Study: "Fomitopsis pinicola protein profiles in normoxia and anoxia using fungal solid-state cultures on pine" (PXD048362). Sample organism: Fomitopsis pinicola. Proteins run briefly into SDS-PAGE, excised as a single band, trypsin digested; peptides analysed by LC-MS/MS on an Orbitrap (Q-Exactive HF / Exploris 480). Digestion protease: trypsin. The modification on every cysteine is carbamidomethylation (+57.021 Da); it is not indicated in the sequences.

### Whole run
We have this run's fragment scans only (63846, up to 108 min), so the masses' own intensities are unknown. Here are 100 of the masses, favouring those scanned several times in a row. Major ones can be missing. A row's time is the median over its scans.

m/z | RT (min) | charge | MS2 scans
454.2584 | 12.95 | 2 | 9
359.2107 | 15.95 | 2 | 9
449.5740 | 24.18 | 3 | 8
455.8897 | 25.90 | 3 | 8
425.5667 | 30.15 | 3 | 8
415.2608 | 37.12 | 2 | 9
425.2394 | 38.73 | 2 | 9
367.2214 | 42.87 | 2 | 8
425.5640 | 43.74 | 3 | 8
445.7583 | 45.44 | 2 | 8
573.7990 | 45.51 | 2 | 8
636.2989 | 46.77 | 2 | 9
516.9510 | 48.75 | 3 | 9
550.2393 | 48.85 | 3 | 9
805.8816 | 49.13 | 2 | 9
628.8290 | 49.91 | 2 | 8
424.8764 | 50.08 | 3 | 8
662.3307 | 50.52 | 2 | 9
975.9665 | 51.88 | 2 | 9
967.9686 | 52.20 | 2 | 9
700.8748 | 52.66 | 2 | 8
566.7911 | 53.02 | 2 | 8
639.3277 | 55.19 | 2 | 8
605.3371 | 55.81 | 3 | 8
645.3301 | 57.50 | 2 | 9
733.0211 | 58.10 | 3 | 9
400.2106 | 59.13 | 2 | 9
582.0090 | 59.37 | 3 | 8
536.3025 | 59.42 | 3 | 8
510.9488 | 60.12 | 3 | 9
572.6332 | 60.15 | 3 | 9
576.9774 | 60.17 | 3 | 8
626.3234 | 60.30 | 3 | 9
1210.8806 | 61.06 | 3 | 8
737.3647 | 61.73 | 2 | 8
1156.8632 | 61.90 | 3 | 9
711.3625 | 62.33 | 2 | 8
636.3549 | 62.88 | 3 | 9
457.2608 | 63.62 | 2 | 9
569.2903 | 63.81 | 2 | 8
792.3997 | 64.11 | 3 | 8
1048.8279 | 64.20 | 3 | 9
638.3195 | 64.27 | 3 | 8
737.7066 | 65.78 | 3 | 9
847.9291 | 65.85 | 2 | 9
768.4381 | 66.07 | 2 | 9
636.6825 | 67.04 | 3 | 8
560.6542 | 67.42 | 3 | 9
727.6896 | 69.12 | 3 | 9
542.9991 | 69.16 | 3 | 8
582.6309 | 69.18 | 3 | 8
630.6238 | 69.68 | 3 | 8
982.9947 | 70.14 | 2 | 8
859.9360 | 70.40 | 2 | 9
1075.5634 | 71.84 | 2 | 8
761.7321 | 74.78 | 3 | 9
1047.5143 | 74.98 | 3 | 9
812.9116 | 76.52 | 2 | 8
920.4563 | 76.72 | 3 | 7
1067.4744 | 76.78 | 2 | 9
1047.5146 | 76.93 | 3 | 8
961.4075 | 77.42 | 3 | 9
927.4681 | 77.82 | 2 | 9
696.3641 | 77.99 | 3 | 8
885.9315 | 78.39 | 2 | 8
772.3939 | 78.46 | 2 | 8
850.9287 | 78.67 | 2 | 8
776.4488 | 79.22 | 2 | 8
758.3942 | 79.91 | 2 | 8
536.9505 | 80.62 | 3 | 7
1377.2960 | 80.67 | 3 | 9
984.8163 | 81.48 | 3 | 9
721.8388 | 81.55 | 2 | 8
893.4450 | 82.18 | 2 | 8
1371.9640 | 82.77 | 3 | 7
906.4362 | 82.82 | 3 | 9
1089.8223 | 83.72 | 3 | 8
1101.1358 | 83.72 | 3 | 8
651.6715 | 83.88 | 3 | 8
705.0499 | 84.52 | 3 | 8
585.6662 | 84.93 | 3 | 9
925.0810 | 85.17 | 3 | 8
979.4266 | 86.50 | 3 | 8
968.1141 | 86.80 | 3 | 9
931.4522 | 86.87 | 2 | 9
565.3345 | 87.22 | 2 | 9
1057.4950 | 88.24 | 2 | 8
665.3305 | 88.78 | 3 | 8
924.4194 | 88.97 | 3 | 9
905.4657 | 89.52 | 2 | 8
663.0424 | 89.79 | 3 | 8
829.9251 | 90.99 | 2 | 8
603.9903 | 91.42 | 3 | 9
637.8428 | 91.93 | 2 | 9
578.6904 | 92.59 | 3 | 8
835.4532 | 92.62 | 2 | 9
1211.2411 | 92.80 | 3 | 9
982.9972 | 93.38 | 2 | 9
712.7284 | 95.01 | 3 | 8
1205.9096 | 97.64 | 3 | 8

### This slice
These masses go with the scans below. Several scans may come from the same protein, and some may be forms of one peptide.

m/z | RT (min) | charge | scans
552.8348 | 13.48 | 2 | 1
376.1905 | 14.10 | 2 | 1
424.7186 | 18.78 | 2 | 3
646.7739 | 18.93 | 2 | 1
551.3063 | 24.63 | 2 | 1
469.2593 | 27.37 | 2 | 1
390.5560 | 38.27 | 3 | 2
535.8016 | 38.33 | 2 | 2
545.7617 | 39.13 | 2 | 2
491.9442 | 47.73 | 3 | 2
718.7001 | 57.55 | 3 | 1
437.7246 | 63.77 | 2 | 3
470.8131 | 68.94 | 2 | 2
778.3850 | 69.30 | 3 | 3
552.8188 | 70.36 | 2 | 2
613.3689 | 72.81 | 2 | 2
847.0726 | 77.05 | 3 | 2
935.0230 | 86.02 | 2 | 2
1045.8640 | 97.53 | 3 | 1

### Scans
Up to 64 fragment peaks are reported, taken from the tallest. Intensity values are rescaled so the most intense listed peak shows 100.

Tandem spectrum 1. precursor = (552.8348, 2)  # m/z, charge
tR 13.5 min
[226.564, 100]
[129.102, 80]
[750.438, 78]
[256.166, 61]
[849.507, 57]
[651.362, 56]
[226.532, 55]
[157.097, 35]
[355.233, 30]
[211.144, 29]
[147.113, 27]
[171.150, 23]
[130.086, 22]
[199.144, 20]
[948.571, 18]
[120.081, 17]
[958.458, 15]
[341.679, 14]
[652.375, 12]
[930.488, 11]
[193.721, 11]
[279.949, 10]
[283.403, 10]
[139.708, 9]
Plausible peptides:
1. GVVVVTSSTKK: secure
Peak labels:
  147.113 y1
  651.362 y6
  750.438 y7
  849.507 y8
  948.571 y9
  157.097 b2
  256.166 b3
  355.233 b4
  130.086 y1-NH3
  129.102 a2
  171.150 int VV-CO
  199.144 int VV

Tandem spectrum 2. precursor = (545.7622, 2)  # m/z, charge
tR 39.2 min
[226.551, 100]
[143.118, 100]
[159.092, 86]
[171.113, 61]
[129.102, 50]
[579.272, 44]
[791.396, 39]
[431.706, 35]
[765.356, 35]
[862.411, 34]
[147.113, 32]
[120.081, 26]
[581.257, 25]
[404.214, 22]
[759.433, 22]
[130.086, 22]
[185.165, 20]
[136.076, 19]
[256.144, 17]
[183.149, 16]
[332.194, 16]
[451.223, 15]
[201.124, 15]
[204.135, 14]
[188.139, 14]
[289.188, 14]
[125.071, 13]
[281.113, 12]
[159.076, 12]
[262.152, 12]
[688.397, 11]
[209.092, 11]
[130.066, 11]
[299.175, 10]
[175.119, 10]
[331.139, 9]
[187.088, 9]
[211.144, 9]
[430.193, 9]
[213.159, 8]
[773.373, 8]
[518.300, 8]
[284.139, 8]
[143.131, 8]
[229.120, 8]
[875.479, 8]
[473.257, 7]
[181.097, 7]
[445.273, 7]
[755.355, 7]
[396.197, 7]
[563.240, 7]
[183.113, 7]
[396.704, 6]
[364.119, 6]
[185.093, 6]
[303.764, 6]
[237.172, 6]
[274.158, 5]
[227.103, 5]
Plausible peptides:
1. IDPWSTESR: secure
Peak labels:
  175.119 y1
  262.152 y2
  579.272 y5
  765.356 y6
  862.411 y7
  431.706 y7²⁺
  229.120 b2
  201.124 a2
  159.092 immonium W

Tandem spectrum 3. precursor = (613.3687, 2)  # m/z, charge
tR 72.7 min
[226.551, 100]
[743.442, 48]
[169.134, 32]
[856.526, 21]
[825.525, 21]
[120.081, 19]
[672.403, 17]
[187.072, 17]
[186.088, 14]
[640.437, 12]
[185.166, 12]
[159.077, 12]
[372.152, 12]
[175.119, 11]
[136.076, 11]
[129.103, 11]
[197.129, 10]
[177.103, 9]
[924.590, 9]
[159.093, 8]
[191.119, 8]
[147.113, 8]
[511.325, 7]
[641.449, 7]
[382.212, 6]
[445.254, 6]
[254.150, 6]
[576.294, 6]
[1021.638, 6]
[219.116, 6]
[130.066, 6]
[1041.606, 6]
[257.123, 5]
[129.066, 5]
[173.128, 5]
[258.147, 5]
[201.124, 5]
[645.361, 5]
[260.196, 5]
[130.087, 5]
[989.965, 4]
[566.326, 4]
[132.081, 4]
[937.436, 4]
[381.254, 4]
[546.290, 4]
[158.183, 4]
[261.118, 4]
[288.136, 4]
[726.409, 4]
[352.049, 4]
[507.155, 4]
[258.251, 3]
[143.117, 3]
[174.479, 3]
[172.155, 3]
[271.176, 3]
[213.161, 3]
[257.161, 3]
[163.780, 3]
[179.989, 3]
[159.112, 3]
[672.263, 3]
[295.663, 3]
Plausible peptides:
1. GFPVGQPLAVLK: secure
Peak labels:
  147.113 y1
  260.196 y2
  640.437 y6
  825.525 y8
  924.590 y9
  1021.638 y10
  511.325 y10²⁺
  129.103 y1-H2O
  130.087 y1-NH3
  177.103 a2
  120.081 immonium F

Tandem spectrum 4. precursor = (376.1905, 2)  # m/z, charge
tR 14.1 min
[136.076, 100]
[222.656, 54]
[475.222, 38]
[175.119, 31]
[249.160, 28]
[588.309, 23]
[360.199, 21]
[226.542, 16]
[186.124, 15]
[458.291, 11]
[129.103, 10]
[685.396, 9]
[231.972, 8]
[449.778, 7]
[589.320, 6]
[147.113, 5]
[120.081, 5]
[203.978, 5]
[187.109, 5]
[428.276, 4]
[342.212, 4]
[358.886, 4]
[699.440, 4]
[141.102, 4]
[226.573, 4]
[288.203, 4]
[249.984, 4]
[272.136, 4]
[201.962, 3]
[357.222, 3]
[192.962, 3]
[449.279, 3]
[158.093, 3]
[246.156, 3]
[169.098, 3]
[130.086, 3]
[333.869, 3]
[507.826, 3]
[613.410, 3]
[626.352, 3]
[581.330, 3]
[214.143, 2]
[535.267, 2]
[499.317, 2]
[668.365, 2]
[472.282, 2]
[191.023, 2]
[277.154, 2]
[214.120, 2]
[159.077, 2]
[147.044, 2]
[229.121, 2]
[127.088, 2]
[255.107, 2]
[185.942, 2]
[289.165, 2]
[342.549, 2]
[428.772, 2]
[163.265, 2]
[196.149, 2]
Plausible peptides:
1. YIDGGAR: probable
Peak labels:
  175.119 y1
  246.156 y2
  360.199 y4
  475.222 y5
  588.309 y6
  277.154 b2
  158.093 y1-NH3
  249.160 a2
  136.076 immonium Y

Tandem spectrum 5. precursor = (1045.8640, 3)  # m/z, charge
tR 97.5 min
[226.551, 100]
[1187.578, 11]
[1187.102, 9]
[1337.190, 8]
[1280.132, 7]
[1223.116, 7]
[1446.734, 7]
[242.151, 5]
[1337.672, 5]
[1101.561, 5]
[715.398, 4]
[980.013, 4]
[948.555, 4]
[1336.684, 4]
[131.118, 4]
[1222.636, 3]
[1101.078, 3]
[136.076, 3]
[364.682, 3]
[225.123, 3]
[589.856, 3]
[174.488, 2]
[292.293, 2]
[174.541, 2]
Plausible peptides:
1. LQGYLDAGDLELTEADIEAIDAAGLTGSRR at M+2: probable
Peak labels:
  715.398 y14²⁺
  980.013 y19²⁺
  1101.078 y21²⁺
  1187.102 y23²⁺
  1222.636 y24²⁺
  1280.132 y25²⁺
  1336.684 y26²⁺
  1446.734 y28²⁺
  242.151 b2
  225.123 b2-NH3
  136.076 immonium Y
  1337.190 y26²⁺ 13C

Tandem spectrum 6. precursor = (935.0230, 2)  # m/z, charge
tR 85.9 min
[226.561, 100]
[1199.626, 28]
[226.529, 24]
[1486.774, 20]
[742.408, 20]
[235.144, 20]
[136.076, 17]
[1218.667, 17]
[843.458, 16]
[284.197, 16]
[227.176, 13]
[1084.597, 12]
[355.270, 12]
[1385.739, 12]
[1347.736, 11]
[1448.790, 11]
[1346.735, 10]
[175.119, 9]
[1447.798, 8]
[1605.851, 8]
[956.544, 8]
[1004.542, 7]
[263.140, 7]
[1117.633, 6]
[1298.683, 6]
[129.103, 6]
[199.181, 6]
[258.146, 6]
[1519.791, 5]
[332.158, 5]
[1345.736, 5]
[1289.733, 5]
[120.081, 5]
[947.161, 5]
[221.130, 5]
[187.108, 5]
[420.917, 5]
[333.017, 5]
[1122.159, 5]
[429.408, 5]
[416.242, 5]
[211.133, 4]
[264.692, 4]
Plausible peptides:
1. LLGVTSVDQLTPELVER: secure
Peak labels:
  175.119 y1
  742.408 y6
  843.458 y7
  956.544 y8
  1084.597 y9
  1199.626 y10
  1298.683 y11
  1385.739 y12
  1486.774 y13
  227.176 b2
  284.197 b3
  1448.790 b14-H2O
  199.181 a2
  258.146 int GVT

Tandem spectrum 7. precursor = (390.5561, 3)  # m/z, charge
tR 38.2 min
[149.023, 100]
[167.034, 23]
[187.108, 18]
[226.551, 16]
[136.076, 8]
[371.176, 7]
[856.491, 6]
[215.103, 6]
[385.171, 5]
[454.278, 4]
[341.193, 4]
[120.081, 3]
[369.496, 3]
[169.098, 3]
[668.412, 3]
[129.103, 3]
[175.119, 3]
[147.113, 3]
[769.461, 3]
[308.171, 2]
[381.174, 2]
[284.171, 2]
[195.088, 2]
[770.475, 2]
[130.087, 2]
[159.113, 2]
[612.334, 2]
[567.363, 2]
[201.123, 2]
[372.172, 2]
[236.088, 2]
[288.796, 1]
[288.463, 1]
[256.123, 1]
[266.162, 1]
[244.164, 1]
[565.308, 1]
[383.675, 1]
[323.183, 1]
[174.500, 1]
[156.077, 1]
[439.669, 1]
Plausible peptides:
1. VDVSTTILGHK: secure
Peak labels:
  147.113 y1
  284.171 y2
  341.193 y3
  454.278 y4
  567.363 y5
  668.412 y6
  769.461 y7
  856.491 y8
  215.103 b2
  129.103 y1-H2O
  130.087 y1-NH3
  266.162 y2-H2O
  323.183 y3-H2O
  187.108 a2
  308.171 int LGH

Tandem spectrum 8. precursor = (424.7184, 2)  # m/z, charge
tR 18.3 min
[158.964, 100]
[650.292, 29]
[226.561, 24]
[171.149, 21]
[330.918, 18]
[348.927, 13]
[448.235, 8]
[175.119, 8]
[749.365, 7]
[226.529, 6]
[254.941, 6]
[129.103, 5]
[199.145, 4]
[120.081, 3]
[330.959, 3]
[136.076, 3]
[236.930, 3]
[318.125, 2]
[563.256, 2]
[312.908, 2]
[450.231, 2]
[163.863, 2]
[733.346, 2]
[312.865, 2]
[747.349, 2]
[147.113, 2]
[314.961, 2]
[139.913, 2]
Plausible peptides:
1. VVSDLCR: secure
Peak labels:
  175.119 y1
  448.235 y3
  563.256 y4
  650.292 y5
  749.365 y6
  199.145 b2
  318.125 y2-NH3
  171.149 a2

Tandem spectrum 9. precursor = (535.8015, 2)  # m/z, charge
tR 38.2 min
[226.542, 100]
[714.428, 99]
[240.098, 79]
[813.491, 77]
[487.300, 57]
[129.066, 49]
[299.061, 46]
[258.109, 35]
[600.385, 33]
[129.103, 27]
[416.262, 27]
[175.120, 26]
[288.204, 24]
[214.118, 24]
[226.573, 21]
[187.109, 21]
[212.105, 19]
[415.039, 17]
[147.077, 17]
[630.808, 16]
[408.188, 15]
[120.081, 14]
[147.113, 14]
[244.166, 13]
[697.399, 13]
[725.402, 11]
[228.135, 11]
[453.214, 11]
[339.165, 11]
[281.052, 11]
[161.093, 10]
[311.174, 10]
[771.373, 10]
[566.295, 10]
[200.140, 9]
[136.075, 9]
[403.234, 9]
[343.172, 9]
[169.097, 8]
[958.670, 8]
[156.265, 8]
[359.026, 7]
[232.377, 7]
Plausible peptides:
1. EQVNLAQIR: secure
Peak labels:
  175.120 y1
  288.204 y2
  416.262 y3
  487.300 y4
  600.385 y5
  714.428 y6
  813.491 y7
  258.109 b2
  697.399 y6-NH3
  240.098 b2-H2O
  339.165 b3-H2O
  453.214 b4-H2O
  566.295 b5-H2O
  200.140 int QV-CO
  214.118 int VN
  228.135 int QV

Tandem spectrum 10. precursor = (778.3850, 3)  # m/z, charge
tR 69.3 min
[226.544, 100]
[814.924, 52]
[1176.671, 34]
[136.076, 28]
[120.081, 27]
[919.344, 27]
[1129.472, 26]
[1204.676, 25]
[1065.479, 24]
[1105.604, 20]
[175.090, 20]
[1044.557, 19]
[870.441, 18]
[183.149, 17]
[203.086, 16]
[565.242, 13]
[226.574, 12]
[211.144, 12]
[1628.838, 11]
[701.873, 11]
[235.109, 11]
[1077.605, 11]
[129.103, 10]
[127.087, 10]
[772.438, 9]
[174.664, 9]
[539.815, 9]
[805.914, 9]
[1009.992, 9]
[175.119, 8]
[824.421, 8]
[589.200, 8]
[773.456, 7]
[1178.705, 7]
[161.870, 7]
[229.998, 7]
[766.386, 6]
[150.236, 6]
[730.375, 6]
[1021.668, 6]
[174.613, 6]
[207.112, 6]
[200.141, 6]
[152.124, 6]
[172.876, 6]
Plausible peptides: unidentified

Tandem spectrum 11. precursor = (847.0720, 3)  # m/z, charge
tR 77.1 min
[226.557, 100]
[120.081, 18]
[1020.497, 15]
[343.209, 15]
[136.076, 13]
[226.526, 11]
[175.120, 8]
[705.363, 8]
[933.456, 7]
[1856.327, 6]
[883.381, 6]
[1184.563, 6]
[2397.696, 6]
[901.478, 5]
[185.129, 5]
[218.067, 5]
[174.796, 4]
Plausible peptides:
1. LAFYTNQSGVQFYSNNFSQPAR: probable
Peak labels:
  175.120 y1
  343.209 y3
  705.363 y6
  933.456 y8
  1020.497 y9
  185.129 b2
  120.081 immonium F
  136.076 immonium Y

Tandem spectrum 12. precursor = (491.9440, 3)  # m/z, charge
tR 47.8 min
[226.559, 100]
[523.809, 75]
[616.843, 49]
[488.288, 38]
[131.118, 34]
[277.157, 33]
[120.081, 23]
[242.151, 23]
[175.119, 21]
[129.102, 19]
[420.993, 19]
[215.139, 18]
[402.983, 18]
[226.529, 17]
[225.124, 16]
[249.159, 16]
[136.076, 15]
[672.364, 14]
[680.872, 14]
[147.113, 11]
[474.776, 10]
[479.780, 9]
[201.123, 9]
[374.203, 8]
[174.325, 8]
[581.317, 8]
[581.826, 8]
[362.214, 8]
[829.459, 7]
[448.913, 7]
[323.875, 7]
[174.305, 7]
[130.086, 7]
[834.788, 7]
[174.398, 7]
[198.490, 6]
Plausible peptides:
1. LQADAPTSVIFRR: secure
Peak labels:
  175.119 y1
  488.288 y8²⁺
  523.809 y9²⁺
  581.317 y10²⁺
  616.843 y11²⁺
  680.872 y12²⁺
  242.151 b2
  479.780 y8-NH3²⁺
  672.364 y12-NH3²⁺
  225.124 b2-NH3
  120.081 immonium F

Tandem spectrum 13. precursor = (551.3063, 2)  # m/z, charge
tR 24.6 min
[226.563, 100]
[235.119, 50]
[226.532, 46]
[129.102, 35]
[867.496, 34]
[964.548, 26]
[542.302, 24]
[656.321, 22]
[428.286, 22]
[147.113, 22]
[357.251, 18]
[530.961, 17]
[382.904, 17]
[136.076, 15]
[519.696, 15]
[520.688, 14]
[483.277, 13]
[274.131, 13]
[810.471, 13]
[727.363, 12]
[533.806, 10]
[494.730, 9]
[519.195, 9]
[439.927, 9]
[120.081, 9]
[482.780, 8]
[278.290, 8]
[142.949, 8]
Plausible peptides:
1. HPGGPLDAPLK: secure
Peak labels:
  147.113 y1
  357.251 y3
  428.286 y4
  810.471 y8
  867.496 y9
  964.548 y10
  482.780 y10²⁺
  235.119 b2
  129.102 y1-H2O
  274.131 b3-H2O
  656.321 b7-H2O
  727.363 b8-H2O
  542.302 parent-H2O²⁺

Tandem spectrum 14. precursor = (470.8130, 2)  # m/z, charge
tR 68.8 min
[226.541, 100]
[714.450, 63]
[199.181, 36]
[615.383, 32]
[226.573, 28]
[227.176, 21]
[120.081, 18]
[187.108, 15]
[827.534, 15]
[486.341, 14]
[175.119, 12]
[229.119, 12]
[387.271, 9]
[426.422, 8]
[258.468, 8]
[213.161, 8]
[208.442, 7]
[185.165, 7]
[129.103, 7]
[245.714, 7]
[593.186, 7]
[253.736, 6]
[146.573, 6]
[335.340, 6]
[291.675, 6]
Plausible peptides:
1. LLVEVLVR: secure
Peak labels:
  175.119 y1
  387.271 y3
  486.341 y4
  615.383 y5
  714.450 y6
  827.534 y7
  227.176 b2
  199.181 a2
  185.165 int LV-CO
  213.161 int LV
  229.119 int VE

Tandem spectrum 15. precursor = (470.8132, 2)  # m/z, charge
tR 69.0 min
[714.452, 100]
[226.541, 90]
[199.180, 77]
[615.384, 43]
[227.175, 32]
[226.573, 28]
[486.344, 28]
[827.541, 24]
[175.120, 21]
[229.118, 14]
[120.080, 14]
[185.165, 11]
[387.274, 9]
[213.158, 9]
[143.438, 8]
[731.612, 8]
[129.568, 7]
Same precursor as scan 14 and at about the same time. The peaks in common include scan 14's b2, y1, y3, y4, y5, y6 and y7.
Plausible peptides:
1. LLVEVLVR: secure
Peak labels:
  175.120 y1
  387.274 y3
  486.344 y4
  615.384 y5
  714.452 y6
  827.541 y7
  227.175 b2
  199.180 a2
  229.118 int VE

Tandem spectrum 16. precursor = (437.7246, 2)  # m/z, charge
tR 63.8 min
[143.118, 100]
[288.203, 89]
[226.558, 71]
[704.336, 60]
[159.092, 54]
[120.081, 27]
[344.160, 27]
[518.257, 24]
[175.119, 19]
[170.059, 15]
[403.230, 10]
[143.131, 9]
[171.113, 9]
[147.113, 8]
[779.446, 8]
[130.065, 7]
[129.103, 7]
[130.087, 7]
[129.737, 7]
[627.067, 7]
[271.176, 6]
Plausible peptides:
1. GLWDDIR: probable
Peak labels:
  175.119 y1
  288.203 y2
  403.230 y3
  518.257 y4
  704.336 y5
  171.113 b2
  271.176 y2-NH3
  344.160 y5-NH3²⁺
  143.118 a2
  159.092 immonium W

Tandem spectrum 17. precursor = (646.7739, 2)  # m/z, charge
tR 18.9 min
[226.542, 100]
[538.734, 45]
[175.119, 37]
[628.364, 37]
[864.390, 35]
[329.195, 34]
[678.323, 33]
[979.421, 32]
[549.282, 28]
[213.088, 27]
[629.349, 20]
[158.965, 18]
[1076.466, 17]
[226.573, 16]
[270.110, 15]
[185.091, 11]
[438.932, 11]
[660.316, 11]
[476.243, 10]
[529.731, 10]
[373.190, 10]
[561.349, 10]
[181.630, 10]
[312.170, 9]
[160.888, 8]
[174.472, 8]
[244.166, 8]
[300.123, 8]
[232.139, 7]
Plausible peptides:
1. ESPDGEEGYPGR: secure
Peak labels:
  175.119 y1
  232.139 y2
  329.195 y3
  549.282 y5
  678.323 y6
  864.390 y8
  979.421 y9
  1076.466 y10
  538.734 y10²⁺
  312.170 y3-NH3
  660.316 y6-H2O
  529.731 y10-H2O²⁺
  185.091 int SP
  213.088 int PD
  270.110 int PDG
  300.123 int SPD

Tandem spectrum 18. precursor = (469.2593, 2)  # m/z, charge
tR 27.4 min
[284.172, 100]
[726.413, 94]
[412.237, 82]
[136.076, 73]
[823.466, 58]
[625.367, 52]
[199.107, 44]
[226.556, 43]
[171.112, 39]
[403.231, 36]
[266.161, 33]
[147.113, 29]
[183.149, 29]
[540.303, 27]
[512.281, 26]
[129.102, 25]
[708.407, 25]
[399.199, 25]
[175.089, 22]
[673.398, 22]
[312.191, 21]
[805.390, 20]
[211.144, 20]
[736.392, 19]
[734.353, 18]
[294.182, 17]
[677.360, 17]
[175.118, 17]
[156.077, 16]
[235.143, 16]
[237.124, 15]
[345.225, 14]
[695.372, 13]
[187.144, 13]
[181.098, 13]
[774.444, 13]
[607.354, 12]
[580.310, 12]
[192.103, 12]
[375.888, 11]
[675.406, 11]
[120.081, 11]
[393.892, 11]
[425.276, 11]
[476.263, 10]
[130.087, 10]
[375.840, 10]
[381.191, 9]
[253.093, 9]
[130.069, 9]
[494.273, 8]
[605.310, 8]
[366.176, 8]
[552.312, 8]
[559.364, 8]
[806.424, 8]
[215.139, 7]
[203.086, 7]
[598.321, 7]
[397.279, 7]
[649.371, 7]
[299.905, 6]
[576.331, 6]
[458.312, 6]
Plausible peptides:
1. YTNTIIGR: probable
Peak labels:
  175.118 y1
  345.225 y3
  458.312 y4
  559.364 y5
  673.398 y6
  774.444 y7
  237.124 a2
  136.076 immonium Y
Likely interfering peptide: IPTLIDHK, charge 2, m/z 468.78; its peaks: y1 147.113, b2 211.144, y2 284.172, b3 312.191, y3 399.199, b4 425.276, y4 512.281, y5 625.367, y6 726.413, y7 823.466

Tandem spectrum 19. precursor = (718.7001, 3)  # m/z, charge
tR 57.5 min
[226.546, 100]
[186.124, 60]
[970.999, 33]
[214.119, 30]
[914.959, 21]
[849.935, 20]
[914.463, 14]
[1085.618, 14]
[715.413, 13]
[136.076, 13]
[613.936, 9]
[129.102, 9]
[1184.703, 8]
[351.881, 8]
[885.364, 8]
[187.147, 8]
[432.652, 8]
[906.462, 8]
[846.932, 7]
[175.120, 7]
Plausible peptides:
1. NVLEMESHEEKIQDIIAR: probable
Peak labels:
  175.120 y1
  715.413 y6
  849.935 y14²⁺
  914.463 y15²⁺
  970.999 y16²⁺
  214.119 b2
  186.124 a2
  914.959 y15²⁺ 13C

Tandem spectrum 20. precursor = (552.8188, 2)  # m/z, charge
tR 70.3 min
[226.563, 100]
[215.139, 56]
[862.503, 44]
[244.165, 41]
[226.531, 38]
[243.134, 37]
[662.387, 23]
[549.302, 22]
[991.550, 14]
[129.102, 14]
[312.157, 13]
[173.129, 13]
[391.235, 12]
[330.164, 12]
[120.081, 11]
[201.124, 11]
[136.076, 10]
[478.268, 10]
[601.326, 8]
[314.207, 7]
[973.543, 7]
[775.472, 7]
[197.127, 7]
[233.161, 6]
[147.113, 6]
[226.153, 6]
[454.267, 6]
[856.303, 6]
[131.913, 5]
Plausible peptides:
1. IESLLASFPK: secure
Peak labels:
  147.113 y1
  244.165 y2
  391.235 y3
  478.268 y4
  549.302 y5
  662.387 y6
  775.472 y7
  862.503 y8
  991.550 y9
  243.134 b2
  330.164 b3
  129.102 y1-H2O
  226.153 y2-H2O
  973.543 y9-H2O
  312.157 b3-H2O
  215.139 a2
  173.129 int SL-CO
  201.124 int SL
  314.207 int SLL
  120.081 immonium F

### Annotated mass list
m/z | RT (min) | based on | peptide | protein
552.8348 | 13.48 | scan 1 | GVVVVTSSTKK | NADP-dependent oxidoreductase domain-containing protein (S8FLJ3)
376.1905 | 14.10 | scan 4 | YIDGGAR | L-lactate dehydrogenase (cytochrome) (S8EGK0)
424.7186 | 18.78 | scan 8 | VVSDLCR | Coatomer subunit delta (S8EEF8)
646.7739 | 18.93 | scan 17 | ESPDGEEGYPGR | Galactose mutarotase-like protein (S8ER19)
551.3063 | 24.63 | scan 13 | HPGGPLDAPLK | NADP-dependent oxidoreductase domain-containing protein (S8FLJ3)
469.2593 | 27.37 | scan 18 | YTNTIIGR | Galactose mutarotase-like protein (S8ER19)
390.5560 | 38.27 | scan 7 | VDVSTTILGHK | L-lactate dehydrogenase (cytochrome) (S8EGK0)
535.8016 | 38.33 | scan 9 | EQVNLAQIR | Coatomer subunit delta (S8EEF8)
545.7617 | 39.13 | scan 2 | IDPWSTESR | TLC domain-containing protein (S8FRB3)
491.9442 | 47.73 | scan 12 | LQADAPTSVIFRR | Galactose mutarotase-like protein (S8ER19)
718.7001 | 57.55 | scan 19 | NVLEMESHEEKIQDIIAR | Coatomer subunit delta (S8EEF8)
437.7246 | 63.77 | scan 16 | GLWDDIR | TLC domain-containing protein (S8FRB3)
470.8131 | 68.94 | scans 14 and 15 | LLVEVLVR | Galactose mutarotase-like protein (S8ER19)
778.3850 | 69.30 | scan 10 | unlabelled | -
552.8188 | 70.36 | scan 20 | IESLLASFPK | Coatomer subunit delta (S8EEF8)
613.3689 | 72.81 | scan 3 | GFPVGQPLAVLK | Coatomer subunit delta (S8EEF8)
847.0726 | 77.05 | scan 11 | LAFYTNQSGVQFYSNNFSQPAR | Galactose mutarotase-like protein (S8ER19)
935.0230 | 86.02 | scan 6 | LLGVTSVDQLTPELVER | L-lactate dehydrogenase (cytochrome) (S8EGK0)
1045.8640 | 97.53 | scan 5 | LQGYLDAGDLELTEADIEAIDAAGLTGSRR at M+2 | NADP-dependent oxidoreductase domain-containing protein (S8FLJ3)

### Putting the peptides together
- Scans 1, 5 and 13: 3 peptides of NADP-dependent oxidoreductase domain-containing protein (FOMPIDRAFT_1029351, S8FLJ3, Fomitopsis schrenkii). These scans cover residues 195-205, 227-237 and 240-269 of its 269 residues.
- Scans 2 and 16: 2 peptides of TLC domain-containing protein (FOMPIDRAFT_1058579, S8FRB3, Fomitopsis schrenkii). These scans cover residues 59-74 of its 414 residues.
- Scans 3, 8, 9, 19 and 20: 5 peptides of Coatomer subunit delta (FOMPIDRAFT_1142261, S8EEF8, Fomitopsis schrenkii). These scans cover residues 29-38, 89-95, 123-149 and 372-383 of its 532 residues.
- Scans 4, 6 and 7: 3 peptides of L-lactate dehydrogenase (cytochrome) (FOMPIDRAFT_70027, S8EGK0, Fomitopsis schrenkii). These scans cover residues 56-66, 291-297 and 348-364 of its 374 residues.
- Scans 11, 12, 14, 15, 17 and 18: 5 peptides of Galactose mutarotase-like protein (FOMPIDRAFT_1155225, S8ER19, Fomitopsis schrenkii). These scans cover residues 66-73, 138-170 and 330-351 of its 422 residues.